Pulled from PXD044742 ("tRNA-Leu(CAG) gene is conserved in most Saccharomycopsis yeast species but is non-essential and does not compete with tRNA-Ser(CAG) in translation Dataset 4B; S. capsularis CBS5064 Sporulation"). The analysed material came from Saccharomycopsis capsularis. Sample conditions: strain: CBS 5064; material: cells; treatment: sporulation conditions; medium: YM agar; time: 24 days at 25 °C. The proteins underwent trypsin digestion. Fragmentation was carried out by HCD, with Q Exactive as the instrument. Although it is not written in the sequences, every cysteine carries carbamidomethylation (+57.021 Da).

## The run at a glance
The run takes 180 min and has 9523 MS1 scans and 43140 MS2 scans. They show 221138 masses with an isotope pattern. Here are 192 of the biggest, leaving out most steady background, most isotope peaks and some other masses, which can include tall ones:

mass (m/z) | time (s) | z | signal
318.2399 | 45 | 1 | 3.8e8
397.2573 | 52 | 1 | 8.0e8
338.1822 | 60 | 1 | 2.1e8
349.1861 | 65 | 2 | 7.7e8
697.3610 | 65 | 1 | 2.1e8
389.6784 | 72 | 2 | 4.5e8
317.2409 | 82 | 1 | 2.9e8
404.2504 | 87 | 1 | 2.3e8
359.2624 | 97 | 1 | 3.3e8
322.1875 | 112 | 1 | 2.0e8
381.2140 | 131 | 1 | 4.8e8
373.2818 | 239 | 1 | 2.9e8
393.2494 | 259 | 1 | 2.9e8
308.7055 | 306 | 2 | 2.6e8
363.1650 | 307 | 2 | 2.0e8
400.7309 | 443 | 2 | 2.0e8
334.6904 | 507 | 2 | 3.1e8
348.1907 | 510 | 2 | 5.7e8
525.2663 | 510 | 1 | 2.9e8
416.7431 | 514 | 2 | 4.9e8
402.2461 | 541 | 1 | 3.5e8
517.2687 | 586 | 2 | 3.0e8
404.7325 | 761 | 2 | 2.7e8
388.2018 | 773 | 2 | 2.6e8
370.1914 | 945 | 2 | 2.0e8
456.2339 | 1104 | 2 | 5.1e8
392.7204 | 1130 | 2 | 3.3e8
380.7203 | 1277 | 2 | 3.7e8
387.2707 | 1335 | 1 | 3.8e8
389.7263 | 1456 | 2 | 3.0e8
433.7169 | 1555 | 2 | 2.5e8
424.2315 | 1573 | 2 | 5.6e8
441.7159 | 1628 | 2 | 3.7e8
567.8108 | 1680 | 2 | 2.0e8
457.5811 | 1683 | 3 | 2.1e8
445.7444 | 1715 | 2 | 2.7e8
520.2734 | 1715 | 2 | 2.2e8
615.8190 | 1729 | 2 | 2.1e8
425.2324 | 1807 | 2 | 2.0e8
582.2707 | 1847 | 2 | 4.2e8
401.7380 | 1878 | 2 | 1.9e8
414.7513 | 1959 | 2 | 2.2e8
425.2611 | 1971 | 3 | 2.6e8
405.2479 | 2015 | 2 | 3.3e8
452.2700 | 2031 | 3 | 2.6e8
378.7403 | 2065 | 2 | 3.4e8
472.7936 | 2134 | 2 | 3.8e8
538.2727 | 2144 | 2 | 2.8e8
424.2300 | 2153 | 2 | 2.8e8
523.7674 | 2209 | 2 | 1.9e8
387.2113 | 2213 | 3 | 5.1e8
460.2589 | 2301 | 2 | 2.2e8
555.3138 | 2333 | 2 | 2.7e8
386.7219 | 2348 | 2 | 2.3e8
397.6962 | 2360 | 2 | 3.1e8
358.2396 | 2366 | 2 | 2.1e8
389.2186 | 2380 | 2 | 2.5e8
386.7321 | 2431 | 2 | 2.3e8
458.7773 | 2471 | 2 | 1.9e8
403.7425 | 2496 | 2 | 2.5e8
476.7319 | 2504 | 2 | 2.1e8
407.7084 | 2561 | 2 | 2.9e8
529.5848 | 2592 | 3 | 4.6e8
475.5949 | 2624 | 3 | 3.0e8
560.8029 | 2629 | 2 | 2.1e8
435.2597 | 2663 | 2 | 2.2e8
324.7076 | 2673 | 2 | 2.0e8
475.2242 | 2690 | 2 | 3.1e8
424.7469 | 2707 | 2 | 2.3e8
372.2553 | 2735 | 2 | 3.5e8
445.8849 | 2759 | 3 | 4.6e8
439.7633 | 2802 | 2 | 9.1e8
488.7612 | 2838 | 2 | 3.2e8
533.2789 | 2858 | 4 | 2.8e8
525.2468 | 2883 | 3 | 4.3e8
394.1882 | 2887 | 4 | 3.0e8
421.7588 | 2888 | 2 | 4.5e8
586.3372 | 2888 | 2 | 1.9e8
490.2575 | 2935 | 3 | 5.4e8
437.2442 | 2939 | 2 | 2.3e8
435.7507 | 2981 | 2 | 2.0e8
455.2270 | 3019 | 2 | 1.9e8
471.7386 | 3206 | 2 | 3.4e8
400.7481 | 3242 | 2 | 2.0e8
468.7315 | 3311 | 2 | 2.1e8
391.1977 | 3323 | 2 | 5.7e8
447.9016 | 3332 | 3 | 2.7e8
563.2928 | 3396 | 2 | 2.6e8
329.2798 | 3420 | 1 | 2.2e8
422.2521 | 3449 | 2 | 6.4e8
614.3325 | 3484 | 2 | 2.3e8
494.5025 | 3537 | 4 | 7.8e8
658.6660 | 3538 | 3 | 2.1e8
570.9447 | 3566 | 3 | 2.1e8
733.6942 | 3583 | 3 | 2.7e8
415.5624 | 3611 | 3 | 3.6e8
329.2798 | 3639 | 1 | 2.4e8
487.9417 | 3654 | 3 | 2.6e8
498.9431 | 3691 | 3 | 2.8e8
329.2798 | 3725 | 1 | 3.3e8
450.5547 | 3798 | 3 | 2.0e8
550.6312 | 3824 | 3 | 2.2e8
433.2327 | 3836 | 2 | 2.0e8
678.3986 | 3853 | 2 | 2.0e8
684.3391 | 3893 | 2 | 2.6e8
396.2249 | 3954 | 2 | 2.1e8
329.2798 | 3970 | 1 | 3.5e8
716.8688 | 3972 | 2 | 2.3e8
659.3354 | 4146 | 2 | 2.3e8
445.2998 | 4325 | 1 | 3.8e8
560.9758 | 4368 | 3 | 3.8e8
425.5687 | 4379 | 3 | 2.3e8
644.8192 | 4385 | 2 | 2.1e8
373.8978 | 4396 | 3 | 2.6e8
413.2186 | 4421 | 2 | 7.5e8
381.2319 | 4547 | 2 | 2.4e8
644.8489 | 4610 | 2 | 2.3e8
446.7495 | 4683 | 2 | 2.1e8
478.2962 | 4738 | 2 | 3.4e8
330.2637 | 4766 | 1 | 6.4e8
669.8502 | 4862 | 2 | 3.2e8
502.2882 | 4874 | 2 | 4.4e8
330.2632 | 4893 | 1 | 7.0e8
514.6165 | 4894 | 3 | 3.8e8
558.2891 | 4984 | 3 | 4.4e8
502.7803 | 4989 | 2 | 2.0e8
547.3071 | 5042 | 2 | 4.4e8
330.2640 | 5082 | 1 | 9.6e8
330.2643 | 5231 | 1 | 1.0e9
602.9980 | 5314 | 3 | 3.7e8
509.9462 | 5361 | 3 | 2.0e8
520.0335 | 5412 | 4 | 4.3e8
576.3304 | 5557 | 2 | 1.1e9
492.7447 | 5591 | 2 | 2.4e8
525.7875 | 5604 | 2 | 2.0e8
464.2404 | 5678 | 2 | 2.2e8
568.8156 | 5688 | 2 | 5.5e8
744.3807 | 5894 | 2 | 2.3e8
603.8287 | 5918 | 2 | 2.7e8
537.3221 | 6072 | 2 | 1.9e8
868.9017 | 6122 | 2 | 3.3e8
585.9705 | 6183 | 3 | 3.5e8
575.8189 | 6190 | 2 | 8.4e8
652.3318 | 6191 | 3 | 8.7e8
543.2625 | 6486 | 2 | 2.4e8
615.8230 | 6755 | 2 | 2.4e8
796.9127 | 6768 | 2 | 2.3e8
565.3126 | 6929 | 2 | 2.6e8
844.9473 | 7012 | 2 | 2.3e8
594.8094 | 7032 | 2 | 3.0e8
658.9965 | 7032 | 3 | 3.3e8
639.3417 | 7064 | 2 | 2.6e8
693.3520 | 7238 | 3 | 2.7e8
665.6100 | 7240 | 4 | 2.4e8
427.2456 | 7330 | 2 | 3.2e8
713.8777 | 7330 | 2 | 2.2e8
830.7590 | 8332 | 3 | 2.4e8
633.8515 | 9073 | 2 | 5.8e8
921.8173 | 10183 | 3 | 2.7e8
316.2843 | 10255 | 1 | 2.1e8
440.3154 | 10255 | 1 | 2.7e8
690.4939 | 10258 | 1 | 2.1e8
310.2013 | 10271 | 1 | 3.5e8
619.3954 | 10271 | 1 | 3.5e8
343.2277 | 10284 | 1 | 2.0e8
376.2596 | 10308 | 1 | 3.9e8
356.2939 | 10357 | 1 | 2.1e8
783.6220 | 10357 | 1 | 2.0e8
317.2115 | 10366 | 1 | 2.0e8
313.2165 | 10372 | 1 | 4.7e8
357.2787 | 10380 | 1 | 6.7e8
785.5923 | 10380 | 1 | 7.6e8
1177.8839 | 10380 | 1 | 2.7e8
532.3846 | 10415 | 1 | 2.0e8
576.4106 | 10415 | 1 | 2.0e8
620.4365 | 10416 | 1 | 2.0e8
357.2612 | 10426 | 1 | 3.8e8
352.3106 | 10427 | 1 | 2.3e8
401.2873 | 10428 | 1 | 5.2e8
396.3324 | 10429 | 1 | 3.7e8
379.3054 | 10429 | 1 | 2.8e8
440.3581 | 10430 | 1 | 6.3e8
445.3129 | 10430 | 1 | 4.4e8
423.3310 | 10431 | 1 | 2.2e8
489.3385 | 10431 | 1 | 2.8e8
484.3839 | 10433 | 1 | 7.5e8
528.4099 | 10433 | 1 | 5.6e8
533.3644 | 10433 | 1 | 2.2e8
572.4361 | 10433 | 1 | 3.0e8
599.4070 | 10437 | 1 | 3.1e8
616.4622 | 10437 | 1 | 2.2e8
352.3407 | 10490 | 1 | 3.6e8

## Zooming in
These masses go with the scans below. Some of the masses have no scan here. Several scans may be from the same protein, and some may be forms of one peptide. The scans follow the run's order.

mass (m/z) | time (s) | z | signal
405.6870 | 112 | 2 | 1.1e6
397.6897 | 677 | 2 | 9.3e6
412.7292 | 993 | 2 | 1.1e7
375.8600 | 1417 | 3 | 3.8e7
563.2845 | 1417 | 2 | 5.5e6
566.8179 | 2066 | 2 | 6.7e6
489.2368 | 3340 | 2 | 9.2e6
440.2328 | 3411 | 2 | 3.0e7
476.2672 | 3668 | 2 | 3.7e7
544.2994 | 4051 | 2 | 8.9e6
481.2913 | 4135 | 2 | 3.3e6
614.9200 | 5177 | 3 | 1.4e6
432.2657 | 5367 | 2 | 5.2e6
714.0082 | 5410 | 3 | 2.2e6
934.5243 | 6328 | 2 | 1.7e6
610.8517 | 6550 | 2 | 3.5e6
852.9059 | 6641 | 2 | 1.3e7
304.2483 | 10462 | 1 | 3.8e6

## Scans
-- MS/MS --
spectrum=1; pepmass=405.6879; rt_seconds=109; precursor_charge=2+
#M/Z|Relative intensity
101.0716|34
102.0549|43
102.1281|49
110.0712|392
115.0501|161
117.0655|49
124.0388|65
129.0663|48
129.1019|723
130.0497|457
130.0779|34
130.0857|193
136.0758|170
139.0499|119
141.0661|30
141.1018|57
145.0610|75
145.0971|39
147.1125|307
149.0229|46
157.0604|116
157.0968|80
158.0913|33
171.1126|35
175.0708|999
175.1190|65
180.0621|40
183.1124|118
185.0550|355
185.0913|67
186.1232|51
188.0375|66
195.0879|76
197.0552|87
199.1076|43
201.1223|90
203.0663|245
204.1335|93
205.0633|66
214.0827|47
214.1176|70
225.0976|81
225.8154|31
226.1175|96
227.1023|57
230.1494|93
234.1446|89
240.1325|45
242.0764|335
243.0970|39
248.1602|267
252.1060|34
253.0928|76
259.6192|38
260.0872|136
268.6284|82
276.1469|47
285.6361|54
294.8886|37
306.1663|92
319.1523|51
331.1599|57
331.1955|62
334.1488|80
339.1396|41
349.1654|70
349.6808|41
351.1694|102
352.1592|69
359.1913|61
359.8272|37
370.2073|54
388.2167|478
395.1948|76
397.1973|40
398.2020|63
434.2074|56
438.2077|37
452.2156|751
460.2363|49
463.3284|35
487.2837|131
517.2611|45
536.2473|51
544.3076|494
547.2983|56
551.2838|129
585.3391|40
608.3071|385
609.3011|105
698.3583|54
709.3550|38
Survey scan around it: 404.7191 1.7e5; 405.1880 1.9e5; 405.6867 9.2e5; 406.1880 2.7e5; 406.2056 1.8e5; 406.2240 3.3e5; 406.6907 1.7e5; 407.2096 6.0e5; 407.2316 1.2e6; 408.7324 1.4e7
Call: DSGVGM[Oxidation]TK (99%)
Annotation:
mz,ion
129.1019,y1-H2O
130.0857,y1-NH3
147.1125,y1
175.0708,a2
185.0550,b2-H2O
203.0663,b2
214.1176,int(GVG)
230.1494,y2-H2O
242.0764,b3-H2O
248.1602,y2
260.0872,b3
276.1469,y5^2
331.1955,y3-CH4SO
388.2167,y4-CH4SO
395.1948,y3
434.2074,y4-H2O
452.2156,y4
487.2837,y5-CH4SO
544.3076,y6-CH4SO
551.2838,y5
608.3071,y6

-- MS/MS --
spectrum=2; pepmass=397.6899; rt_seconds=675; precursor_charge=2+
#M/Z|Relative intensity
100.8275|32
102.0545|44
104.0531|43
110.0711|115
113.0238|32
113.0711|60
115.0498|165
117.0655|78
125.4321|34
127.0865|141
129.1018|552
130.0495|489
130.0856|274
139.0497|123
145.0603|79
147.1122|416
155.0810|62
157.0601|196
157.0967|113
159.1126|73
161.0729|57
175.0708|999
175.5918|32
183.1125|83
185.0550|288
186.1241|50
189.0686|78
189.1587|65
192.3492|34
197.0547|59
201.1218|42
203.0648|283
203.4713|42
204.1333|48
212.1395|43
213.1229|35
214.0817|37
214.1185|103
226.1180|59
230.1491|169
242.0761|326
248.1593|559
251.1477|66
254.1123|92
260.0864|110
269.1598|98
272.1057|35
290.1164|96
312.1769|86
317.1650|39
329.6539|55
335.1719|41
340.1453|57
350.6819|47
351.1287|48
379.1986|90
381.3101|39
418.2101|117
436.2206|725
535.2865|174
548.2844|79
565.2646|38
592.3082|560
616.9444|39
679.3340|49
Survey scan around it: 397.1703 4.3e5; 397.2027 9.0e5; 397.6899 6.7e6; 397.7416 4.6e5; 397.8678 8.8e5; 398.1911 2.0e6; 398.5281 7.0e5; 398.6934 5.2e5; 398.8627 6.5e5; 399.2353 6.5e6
Relative to scan 1, the neutral mass is about 16.00 Da lighter. The peaks in common include scan 1's b2, b3, y1 and y2. Moved by the same mass: that scan's y3 to 379.1986, y4 to 436.2206, y5 to 535.2865, y6 to 592.3082.
Call: DSGVGMTK (99%)
Annotation:
mz,ion
104.0531,Imm-M
117.0655,int(SG-CO)
129.1018,y1-H2O
130.0856,y1-NH3
145.0603,int(SG)
147.1122,y1
157.0967,int(GV)
161.0729,int(GM-CO)
175.0708,a2
185.0550,b2-H2O
189.0686,int(GM)
203.0648,b2
214.1185,int(GVG)
230.1491,y2-H2O
242.0761,b3-H2O
248.1593,y2
260.0864,b3
272.1057,int(GMT-H2O)
290.1164,int(GMT)
379.1986,y3
418.2101,y4-H2O
436.2206,y4
535.2865,y5
592.3082,y6
679.3340,y7

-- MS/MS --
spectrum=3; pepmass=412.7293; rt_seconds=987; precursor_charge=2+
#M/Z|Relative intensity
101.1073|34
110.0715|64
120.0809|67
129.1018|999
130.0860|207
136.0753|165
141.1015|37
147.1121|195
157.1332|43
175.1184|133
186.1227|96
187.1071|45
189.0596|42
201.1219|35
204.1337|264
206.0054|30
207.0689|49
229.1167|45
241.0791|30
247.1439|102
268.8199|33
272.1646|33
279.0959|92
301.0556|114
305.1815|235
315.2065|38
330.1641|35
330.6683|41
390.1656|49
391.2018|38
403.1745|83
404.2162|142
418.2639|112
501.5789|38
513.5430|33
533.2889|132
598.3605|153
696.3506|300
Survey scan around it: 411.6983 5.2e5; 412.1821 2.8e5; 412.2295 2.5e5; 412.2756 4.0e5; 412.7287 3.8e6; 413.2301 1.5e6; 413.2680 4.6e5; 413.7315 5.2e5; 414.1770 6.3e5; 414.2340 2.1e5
Call: KYDLTGK (99%)
Annotation:
mz,ion
101.1073,a1
129.1018,y1-H2O
130.0860,y1-NH3
136.0753,Imm-Y
147.1121,y1
186.1227,y2-H2O
187.1071,y2-NH3
201.1219,y4-NH3^2
204.1337,y2
229.1167,int(DL)
279.0959,int(YD)
305.1815,y3
330.1641,int(DLT)
330.6683,b6-H2O^2
390.1656,b3-NH3
404.2162,precursor-NH3^2
418.2639,y4
533.2889,y5
696.3506,y6

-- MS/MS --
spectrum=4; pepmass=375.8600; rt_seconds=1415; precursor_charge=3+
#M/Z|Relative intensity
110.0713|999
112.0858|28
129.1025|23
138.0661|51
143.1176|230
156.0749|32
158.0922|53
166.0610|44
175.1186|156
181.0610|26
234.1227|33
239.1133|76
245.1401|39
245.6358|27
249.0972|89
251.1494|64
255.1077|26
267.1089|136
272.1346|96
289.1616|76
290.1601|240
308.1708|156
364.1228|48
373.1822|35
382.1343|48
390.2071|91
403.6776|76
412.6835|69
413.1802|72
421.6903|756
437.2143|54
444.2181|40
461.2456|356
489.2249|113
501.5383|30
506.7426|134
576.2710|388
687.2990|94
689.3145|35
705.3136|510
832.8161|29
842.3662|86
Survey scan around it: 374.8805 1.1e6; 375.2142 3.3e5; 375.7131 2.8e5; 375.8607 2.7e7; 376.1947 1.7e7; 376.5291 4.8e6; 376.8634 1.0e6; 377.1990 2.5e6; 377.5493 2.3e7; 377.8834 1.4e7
Call: LGIHEDATNR (99%)
Annotation:
mz,ion
110.0713,Imm-H
112.0858,Imm-R-NH3
143.1176,a2
158.0922,y1-NH3
175.1186,y1
239.1133,int(HE-CO)
249.0972,int(HE-H2O)
251.1494,int(IH)
267.1089,int(HE)
272.1346,y2-NH3
289.1616,y2
308.1708,int(GIH)
364.1228,int(HED-H2O)
373.1822,y3-NH3
382.1343,int(HED)
390.2071,y3
412.6835,y7-H2O^2
413.1802,y7-NH3^2
421.6903,y7^2
437.2143,int(GIHE)
444.2181,y4-NH3
461.2456,y4
506.7426,y9^2
576.2710,y5
687.2990,y6-H2O
705.3136,y6
842.3662,y7

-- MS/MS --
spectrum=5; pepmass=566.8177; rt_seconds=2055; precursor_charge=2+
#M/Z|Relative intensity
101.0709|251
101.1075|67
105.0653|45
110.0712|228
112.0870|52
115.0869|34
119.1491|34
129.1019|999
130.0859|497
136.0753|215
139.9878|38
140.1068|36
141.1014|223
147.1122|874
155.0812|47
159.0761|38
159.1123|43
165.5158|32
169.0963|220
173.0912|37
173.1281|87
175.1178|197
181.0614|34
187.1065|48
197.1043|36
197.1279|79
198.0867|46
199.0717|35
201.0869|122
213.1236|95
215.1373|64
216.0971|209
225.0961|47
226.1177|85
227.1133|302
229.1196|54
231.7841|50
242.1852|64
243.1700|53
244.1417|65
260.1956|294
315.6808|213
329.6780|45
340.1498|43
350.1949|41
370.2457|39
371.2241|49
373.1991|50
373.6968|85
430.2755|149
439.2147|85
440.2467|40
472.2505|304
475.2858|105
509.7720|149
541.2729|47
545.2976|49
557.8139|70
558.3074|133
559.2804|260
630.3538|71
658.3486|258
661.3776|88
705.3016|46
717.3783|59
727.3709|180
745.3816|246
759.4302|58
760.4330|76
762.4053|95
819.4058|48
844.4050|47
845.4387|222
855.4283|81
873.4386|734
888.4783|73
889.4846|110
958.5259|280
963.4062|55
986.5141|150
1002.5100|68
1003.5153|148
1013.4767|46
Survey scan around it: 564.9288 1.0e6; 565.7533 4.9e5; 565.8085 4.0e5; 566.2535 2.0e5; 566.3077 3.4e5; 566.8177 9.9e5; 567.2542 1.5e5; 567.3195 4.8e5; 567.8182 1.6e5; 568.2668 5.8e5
Call: SRIDSVSQLK (99%)
Annotation:
mz,ion
101.0709,Imm-Q
101.1075,Imm-K
112.0870,Imm-R-NH3
129.1019,y1-H2O
130.0859,y1-NH3
147.1122,y1
159.1123,int(SV-CO)
169.0963,int(SV-H2O)
187.1065,int(SV)
198.0867,int(SQ-H2O)
216.0971,int(SQ)
227.1133,b2-NH3
242.1852,y2-H2O
243.1700,y2-NH3
244.1417,b2
260.1956,y2
329.6780,b6^2
370.2457,y3-H2O
371.2241,y3-NH3
472.2505,b4
475.2858,y4
541.2729,b5-H2O
557.8139,precursor-H2O^2
558.3074,precursor-NH3^2
559.2804,b5
630.3538,a6
658.3486,b6
727.3709,b7-H2O
745.3816,b7
845.4387,a8
855.4283,b8-H2O
873.4386,b8
958.5259,a9
986.5141,b9

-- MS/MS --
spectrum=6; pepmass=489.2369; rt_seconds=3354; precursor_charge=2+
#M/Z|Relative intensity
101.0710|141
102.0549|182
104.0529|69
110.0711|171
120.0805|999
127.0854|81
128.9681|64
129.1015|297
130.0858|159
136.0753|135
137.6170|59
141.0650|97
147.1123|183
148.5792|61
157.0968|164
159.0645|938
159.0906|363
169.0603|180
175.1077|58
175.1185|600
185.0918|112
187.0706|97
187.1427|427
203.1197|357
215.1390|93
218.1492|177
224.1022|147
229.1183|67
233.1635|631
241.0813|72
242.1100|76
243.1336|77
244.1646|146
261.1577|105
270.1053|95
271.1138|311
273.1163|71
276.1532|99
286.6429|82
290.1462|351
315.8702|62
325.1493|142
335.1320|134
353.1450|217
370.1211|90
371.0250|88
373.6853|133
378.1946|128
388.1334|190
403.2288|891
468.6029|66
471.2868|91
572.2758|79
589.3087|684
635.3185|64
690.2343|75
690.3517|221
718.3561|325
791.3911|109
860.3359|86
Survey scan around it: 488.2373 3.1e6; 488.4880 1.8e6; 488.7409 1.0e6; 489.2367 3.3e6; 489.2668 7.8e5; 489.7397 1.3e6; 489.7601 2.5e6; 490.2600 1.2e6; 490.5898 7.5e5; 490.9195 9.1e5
Call: EGTTWLDR (95%)
Annotation:
mz,ion
102.0549,a1
159.0906,Imm-W
169.0603,b2-H2O
175.1185,y1
187.0706,b2
270.1053,b3-H2O
273.1163,y2-NH3
286.6429,y4-NH3^2
290.1462,y2
403.2288,y3
572.2758,y4-NH3
589.3087,y4
690.3517,y5

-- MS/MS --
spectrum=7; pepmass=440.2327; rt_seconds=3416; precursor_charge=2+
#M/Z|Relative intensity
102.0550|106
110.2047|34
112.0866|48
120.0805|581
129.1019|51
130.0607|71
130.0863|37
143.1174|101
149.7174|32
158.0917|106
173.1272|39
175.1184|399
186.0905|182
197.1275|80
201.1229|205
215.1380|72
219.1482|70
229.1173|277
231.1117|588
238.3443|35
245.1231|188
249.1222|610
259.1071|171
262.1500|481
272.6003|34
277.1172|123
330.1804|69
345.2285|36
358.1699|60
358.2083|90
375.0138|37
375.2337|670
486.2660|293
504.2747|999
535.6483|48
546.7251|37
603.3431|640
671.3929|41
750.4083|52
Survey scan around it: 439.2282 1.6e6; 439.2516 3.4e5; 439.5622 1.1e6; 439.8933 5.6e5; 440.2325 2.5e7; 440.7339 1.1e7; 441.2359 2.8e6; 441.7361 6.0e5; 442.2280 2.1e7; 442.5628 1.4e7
Call: EFVELSR (99%)
Annotation:
mz,ion
102.0550,a1
112.0866,Imm-R-NH3
120.0805,Imm-F
158.0917,y1-NH3
173.1272,int(LS-CO)
175.1184,y1
201.1229,int(LS)
229.1173,int(VE)
245.1231,y2-NH3
249.1222,a2
259.1071,b2-H2O
262.1500,y2
277.1172,b2
358.2083,y3-NH3
375.2337,y3
486.2660,y4-H2O
504.2747,y4
603.3431,y5
750.4083,y6

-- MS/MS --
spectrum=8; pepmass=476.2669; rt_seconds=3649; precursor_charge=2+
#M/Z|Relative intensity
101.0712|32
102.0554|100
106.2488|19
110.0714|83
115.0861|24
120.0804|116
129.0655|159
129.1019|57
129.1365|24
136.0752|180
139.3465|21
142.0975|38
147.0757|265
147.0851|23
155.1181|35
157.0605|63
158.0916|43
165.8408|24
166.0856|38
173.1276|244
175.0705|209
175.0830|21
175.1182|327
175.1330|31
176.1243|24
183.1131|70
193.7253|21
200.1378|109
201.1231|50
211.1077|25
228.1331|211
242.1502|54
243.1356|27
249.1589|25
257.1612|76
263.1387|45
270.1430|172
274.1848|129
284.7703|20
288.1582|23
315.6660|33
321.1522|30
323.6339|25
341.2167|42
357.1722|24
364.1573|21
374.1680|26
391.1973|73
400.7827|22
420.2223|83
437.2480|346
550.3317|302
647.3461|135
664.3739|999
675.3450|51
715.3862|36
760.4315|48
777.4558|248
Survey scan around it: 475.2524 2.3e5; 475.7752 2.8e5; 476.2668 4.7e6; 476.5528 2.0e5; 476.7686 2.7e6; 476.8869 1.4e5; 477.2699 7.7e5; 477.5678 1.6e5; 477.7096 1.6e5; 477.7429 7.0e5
Call: SSINLYVR (99%)
Annotation:
mz,ion
136.0752,Imm-Y
147.0757,a2
157.0605,b2-H2O
158.0916,y1-NH3
173.1276,int(SI-CO)
175.0705,b2
175.1182,y1
183.1131,int(SI-H2O)
200.1378,int(IN-CO)
201.1231,int(SI)
228.1331,int(IN)
257.1612,y2-NH3
263.1387,int(YV)
270.1430,b3-H2O
274.1848,y2
341.2167,int(INL)
391.1973,int(NLY)
420.2223,y3-NH3
437.2480,y3
550.3317,y4
647.3461,y5-NH3
664.3739,y5
760.4315,y6-NH3
777.4558,y6

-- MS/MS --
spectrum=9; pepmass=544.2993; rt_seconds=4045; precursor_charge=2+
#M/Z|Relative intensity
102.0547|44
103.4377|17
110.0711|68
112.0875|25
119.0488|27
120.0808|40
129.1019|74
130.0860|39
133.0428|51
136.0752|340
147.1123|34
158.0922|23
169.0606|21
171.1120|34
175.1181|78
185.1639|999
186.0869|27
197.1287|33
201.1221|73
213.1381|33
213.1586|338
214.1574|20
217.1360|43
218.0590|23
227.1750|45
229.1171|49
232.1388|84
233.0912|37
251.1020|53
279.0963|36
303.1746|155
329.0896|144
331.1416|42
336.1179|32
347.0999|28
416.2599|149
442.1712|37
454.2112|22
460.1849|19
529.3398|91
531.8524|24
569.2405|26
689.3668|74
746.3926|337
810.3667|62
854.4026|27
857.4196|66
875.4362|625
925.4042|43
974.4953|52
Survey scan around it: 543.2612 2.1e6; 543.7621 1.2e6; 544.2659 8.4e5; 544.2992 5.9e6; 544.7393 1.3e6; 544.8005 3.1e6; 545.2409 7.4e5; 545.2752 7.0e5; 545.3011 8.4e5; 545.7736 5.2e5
Call: LVEGCLLAGR (99%)
Annotation:
mz,ion
102.0547,Imm-E
112.0875,Imm-R-NH3
133.0428,Imm-C(cam)
158.0922,y1-NH3
175.1181,y1
185.1639,a2
201.1221,int(VE-CO)
213.1586,b2
218.0590,int(GC)
227.1750,int(LL)
229.1171,int(VE)
232.1388,y2
303.1746,y3
329.0896,int(EGC-H2O)
331.1416,int(GCL)
347.0999,int(EGC)
416.2599,y4
460.1849,int(EGCL)
529.3398,y5
689.3668,y6
746.3926,y7
857.4196,y8-H2O
875.4362,y8
974.4953,y9

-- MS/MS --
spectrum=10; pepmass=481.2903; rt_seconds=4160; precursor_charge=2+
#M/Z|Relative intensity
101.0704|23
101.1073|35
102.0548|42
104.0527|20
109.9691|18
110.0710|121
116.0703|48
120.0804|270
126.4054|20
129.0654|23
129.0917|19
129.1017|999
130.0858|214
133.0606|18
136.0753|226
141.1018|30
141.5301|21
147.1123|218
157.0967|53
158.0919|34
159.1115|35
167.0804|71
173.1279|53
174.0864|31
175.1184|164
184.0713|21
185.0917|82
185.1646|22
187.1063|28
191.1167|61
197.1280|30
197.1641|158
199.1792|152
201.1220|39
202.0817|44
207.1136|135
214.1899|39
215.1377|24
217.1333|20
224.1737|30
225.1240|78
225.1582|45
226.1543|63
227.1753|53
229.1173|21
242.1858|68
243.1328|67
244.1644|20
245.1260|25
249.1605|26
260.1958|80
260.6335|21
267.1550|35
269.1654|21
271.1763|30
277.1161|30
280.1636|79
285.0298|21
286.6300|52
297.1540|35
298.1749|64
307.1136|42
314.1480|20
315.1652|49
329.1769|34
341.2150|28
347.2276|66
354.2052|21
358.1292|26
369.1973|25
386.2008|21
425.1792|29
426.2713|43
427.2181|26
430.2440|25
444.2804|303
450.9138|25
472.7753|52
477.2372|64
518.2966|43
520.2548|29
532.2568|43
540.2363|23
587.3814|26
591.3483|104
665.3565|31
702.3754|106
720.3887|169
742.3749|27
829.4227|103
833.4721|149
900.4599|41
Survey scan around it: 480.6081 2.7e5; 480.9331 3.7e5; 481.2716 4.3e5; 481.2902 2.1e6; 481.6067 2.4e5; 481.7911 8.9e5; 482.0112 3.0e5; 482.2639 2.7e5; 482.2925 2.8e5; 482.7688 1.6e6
Call: KIFEISPK (75%)
Annotation:
mz,ion
101.1073,a1
102.0548,Imm-E
120.0804,Imm-F
129.1017,y1-H2O
130.0858,y1-NH3
147.1123,y1
214.1899,a2
224.1737,b2-H2O
225.1582,b2-NH3
226.1543,y2-H2O
242.1858,b2
244.1644,y2
280.1636,int(ISP-H2O)
298.1749,int(ISP)
426.2713,y4-H2O
427.2181,int(EISP)
444.2804,y4
472.7753,precursor-NH3^2
518.2966,b4
702.3754,y6-H2O
720.3887,y6
833.4721,y7

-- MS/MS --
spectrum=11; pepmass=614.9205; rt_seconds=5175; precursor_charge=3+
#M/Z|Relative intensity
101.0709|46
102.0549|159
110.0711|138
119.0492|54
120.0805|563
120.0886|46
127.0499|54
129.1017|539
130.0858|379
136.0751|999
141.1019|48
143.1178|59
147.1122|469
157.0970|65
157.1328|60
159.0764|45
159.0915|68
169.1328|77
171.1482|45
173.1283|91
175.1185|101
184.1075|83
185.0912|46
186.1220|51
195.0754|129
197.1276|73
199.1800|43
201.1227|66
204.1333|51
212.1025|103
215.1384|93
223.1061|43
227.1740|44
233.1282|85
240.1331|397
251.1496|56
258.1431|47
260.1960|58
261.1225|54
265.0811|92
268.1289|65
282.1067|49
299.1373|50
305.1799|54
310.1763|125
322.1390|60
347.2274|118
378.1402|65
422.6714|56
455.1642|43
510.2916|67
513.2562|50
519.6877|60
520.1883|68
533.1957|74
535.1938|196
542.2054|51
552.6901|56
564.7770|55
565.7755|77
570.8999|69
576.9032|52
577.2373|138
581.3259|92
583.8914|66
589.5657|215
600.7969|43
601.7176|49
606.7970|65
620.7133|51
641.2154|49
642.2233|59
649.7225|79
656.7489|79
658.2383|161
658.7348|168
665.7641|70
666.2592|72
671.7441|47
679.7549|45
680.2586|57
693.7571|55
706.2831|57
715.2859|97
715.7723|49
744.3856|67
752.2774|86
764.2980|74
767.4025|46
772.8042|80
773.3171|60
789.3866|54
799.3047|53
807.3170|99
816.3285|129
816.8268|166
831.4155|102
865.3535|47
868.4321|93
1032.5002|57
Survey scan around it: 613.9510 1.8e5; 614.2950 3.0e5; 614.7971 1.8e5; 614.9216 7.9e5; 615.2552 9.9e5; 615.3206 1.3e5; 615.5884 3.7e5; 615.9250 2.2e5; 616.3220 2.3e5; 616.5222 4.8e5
Call: NPSEVTQDEYNAFYK, carrying a calcium ion in place of two protons (+37.947 Da) at an undetermined site (35%)
Annotation:
mz,ion
101.0709,Imm-Q
102.0549,Imm-E
120.0805,Imm-F
129.1017,y1-H2O
130.0858,y1-NH3
136.0751,Imm-Y
147.1122,y1
184.1075,a2
195.0754,b2-NH3
212.1025,b2
282.1067,b3-NH3
299.1373,b3
310.1763,y2
576.9032,y14^3
680.2586,int(PSE[Cation:Ca]VTQ)
764.2980,y12-NH3^2
772.8042,y12^2
807.3170,y13-H2O^2
816.3285,y13^2
816.8268,y13^2 isotope

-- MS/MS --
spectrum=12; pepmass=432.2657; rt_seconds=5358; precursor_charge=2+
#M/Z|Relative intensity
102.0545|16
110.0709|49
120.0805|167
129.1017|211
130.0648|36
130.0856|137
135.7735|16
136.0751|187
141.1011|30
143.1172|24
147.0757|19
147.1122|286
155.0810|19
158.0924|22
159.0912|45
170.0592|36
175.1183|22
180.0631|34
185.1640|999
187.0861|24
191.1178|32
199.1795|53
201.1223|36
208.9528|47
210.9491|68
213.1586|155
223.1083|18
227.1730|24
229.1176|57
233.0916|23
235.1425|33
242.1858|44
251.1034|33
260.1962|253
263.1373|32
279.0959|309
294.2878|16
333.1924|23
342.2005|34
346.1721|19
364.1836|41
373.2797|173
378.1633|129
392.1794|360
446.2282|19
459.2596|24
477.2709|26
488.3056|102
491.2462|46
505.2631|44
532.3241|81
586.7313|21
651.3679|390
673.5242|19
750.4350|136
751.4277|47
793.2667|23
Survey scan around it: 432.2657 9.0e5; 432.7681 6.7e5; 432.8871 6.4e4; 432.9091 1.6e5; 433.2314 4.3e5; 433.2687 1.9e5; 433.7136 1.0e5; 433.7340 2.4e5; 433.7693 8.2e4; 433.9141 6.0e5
Call: LVYDLLK (99%)
Annotation:
mz,ion
129.1017,y1-H2O
130.0856,y1-NH3
136.0751,Imm-Y
147.1122,y1
185.1640,a2
199.1795,int(LL-CO)
201.1223,int(DL-CO)
213.1586,b2
227.1730,int(LL)
229.1176,int(DL)
235.1425,int(VY-CO)
242.1858,y2-H2O
251.1034,int(YD-CO)
260.1962,y2
263.1373,int(VY)
279.0959,int(YD)
342.2005,int(DLL)
373.2797,y3
378.1633,int(VYD)
392.1794,int(YDL)
488.3056,y4
491.2462,b4
505.2631,int(YDLL)
651.3679,y5
750.4350,y6

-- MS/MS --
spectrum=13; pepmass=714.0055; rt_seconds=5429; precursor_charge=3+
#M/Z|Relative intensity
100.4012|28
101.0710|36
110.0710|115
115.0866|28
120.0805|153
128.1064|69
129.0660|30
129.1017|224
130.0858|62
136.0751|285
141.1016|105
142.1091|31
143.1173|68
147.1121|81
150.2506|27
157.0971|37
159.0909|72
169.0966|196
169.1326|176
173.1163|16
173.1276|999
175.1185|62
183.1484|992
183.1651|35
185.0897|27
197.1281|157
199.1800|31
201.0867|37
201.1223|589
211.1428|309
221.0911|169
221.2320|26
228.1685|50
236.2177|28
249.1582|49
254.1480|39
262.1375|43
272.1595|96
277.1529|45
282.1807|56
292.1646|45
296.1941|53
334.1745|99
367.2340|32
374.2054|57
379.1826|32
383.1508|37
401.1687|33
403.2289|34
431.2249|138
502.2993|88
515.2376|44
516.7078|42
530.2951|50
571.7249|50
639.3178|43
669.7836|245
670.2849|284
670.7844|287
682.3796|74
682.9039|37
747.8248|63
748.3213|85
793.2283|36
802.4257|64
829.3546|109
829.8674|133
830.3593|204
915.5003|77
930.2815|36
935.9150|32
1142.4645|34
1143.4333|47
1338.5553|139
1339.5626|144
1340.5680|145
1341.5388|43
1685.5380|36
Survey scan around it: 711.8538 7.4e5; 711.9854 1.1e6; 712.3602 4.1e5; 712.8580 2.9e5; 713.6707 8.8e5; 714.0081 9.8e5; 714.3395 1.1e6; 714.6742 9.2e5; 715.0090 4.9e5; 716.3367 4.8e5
Call: none found

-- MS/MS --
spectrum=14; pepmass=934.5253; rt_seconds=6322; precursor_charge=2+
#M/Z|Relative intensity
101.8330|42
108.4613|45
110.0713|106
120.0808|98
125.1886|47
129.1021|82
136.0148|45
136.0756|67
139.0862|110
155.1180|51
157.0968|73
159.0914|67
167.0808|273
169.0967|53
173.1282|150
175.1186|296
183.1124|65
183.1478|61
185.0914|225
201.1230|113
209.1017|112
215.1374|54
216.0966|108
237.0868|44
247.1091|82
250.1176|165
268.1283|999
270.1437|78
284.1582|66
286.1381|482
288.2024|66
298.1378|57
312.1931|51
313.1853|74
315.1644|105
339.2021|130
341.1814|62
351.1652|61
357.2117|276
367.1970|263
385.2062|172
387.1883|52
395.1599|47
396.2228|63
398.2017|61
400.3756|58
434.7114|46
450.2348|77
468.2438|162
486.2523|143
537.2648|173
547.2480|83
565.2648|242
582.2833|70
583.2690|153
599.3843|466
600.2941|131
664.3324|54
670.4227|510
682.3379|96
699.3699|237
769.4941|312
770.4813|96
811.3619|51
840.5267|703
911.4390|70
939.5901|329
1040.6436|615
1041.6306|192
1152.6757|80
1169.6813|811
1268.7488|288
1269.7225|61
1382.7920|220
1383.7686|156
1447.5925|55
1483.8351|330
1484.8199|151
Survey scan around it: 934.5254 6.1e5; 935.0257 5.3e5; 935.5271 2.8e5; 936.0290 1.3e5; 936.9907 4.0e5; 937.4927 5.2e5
Call: PSTVTNVETVAVAPTILR (99%)
Annotation:
mz,ion
157.0968,a2
167.0808,b2-H2O
169.0967,int(AP)
173.1282,int(TV-CO)
175.1186,y1
183.1124,int(TV-H2O)
185.0914,b2
201.1230,int(TV)
215.1374,int(TI)
216.0966,int(TN)
268.1283,b3-H2O
270.1437,int(APT)
286.1381,b3
288.2024,y2
315.1644,int(VTN)
339.2021,int(AVAP)
357.2117,a4
367.1970,b4-H2O
385.2062,b4
468.2438,b5-H2O
486.2523,b5
582.2833,b6-H2O
583.2690,b6-NH3
599.3843,y5
600.2941,b6
670.4227,y6
682.3379,b7-NH3
699.3699,b7
769.4941,y7
840.5267,y8
911.4390,b9-H2O
939.5901,y9
1040.6436,y10
1169.6813,y11
1268.7488,y12
1382.7920,y13
1483.8351,y14

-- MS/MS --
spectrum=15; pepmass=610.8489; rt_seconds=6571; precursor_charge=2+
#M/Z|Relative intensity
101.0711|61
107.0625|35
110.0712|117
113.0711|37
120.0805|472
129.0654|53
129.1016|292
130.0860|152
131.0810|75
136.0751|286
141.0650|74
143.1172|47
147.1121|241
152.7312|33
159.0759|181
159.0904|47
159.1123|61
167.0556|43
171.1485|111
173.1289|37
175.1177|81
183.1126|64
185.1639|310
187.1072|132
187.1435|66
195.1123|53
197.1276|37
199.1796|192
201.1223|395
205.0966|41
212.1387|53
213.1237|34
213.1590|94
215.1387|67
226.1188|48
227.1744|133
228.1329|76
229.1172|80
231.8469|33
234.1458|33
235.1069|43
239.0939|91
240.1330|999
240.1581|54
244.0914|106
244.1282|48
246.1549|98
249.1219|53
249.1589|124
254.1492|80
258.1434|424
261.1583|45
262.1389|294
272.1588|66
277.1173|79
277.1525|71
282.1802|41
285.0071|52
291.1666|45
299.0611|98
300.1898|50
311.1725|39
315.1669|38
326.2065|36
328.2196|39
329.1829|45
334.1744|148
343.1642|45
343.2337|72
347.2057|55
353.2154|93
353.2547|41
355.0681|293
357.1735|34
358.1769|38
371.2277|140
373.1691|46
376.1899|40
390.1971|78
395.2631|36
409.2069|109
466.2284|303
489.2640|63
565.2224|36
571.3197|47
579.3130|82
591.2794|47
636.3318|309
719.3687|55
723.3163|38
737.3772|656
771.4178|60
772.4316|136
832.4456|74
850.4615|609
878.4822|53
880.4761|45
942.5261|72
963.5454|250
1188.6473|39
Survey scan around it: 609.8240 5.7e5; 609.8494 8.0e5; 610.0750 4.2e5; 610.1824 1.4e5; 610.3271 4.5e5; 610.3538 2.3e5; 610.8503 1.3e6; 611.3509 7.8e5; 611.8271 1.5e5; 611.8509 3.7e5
Call: ASVILTGLGFN[Deamidated]K (98%)
Annotation:
mz,ion
120.0805,Imm-F
129.1016,y1-H2O
130.0860,y1-NH3
131.0810,a2
141.0650,b2-H2O
147.1121,y1
159.0759,b2
159.1123,int(SV-CO)
185.1639,int(VI-CO)
187.1072,int(SV)
187.1435,int(LT-CO)
197.1276,int(LT-H2O)
199.1796,int(IL-CO)
205.0966,int(GF)
213.1590,int(VI)
215.1387,int(LT)
227.1744,int(IL)
228.1329,int(GLG)
240.1330,b3-H2O
244.1282,y2-H2O
254.1492,int(LTG-H2O)
258.1434,b3
262.1389,y2
272.1588,int(LTG)
282.1802,int(SVI-H2O)
300.1898,int(SVI)
328.2196,int(ILT)
329.1829,int(TGLG)
343.2337,a4
353.2154,b4-H2O
371.2277,b4
409.2069,y3
466.2284,y4
579.3130,y5
636.3318,y6
719.3687,y7-H2O
737.3772,y7
832.4456,y8-H2O
850.4615,y8
963.5454,y9

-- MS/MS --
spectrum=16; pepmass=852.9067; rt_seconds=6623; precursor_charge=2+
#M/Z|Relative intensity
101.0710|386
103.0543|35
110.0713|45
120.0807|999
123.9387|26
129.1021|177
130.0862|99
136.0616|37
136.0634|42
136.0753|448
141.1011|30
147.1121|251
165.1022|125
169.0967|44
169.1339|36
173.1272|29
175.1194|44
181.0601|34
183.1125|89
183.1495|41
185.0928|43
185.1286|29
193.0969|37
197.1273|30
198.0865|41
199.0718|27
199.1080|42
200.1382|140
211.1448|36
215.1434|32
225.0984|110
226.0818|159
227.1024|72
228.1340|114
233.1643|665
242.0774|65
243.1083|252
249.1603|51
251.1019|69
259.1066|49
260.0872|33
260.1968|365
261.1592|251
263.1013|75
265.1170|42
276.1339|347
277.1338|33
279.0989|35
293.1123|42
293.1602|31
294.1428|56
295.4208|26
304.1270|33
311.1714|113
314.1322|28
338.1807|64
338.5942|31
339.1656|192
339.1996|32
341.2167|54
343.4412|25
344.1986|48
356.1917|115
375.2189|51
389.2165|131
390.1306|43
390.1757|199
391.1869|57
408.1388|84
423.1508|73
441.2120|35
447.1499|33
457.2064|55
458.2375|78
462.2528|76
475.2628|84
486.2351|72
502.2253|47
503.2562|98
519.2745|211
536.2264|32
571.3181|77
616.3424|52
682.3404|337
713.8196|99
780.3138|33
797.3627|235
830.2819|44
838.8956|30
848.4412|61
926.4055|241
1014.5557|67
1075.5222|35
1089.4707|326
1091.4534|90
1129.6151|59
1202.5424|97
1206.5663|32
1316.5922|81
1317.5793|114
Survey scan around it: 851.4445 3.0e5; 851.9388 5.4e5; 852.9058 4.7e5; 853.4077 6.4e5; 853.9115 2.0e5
Call: IFQNLYEN[Deamidated]YGSDLK (99%)
Annotation:
mz,ion
101.0710,Imm-Q
120.0807,Imm-F
129.1021,y1-H2O
130.0862,y1-NH3
136.0753,Imm-Y
147.1121,y1
200.1382,int(NL-CO)
228.1340,int(NL)
233.1643,a2
242.0774,int(GSD-H2O)
243.1083,int(QN)
260.0872,int(GSD)
260.1968,y2
261.1592,b2
265.1170,int(YE-CO)
276.1339,int(FQ)
293.1123,int(YE)
356.1917,int(QNL)
375.2189,y3
389.2165,b3
390.1306,int(YEN[Deamidated]-H2O)
390.1757,y7-H2O^2
408.1388,int(YEN[Deamidated])
423.1508,int(N[Deamidated]YGS)
462.2528,y4
475.2628,a4
486.2351,b4-NH3
503.2562,b4
519.2745,y5
536.2264,y9-H2O^2
616.3424,b5
682.3404,y6
713.8196,y12-H2O^2
797.3627,y7
926.4055,y8
1089.4707,y9
1202.5424,y10
1316.5922,y11

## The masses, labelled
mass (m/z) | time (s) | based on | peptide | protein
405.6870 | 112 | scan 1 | DSGVGM[Oxidation]TK | Hsp90 family chaperone (A0AAV5QG49)
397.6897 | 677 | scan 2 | DSGVGMTK | Hsp90 family chaperone (A0AAV5QG49)
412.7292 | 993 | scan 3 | KYDLTGK | INT6
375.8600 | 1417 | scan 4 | LGIHEDATNR | Hsp90 family chaperone (A0AAV5QG49)
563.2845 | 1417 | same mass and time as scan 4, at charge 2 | LGIHEDATNR | Hsp90 family chaperone (A0AAV5QG49)
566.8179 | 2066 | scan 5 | SRIDSVSQLK | ATP synthase subunit 4 (A0AAV5QEX5)
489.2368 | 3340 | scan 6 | EGTTWLDR | NADH dehydrogenase [ubiquinone] flavoprotein 1, mitochondrial (A0AAV5QQS4)
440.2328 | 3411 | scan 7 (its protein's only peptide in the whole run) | EFVELSR | Ribosomal 60S subunit protein L38 (A0AAV5QFP0) (rests on one peptide)
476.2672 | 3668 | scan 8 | SSINLYVR | Hsp90 family chaperone (A0AAV5QG49)
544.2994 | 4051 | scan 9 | LVEGCLLAGR | NADH dehydrogenase [ubiquinone] flavoprotein 1, mitochondrial (A0AAV5QQS4)
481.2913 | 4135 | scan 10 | KIFEISPK (uncertain) | Hsp90 family chaperone (A0AAV5QG49), if the peptide is right
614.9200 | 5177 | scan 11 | NPSEVTQDEYNAFYK and a calcium ion in place of two protons (+37.947 Da), position not fixed by the fragments (only a guess) | Hsp90 family chaperone (A0AAV5QG49), if the peptide is right
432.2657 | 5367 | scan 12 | LVYDLLK | INT6
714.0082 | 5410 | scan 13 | unlabelled | -
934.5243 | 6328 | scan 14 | PSTVTNVETVAVAPTILR | NADH dehydrogenase [ubiquinone] flavoprotein 1, mitochondrial (A0AAV5QQS4)
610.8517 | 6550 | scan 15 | ASVILTGLGFN[Deamidated]K | ATP-binding cassette family ATPase (A0AAV5QRS6)
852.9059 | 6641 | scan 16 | IFQNLYEN[Deamidated]YGSDLK | NADH dehydrogenase [ubiquinone] flavoprotein 1, mitochondrial (A0AAV5QQS4)
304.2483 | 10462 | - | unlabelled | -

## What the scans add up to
- Scans 1, 2, 4 and 8: 3 peptides of Hsp90 family chaperone (DASC09_009120, A0AAV5QG49, Saccharomycopsis crataegensis). These scans cover residues 82-89, 335-342 and 422-431 of its 703 residues. Scans 10 and 11 may belong here too.
- Scans 3 and 12: 2 peptides of Eukaryotic translation initiation factor 3 subunit E (INT6, A0AAV5QUE9, Saccharomycopsis crataegensis). These scans cover residues 19-25 and 54-60 of its 450 residues.
- Scans 6, 9, 14 and 16: 4 peptides of NADH dehydrogenase [ubiquinone] flavoprotein 1, mitochondrial (DASC09_044290, A0AAV5QQS4, Saccharomycopsis crataegensis). These scans cover residues 40-53, 140-149, 241-258 and 389-396 of its 488 residues.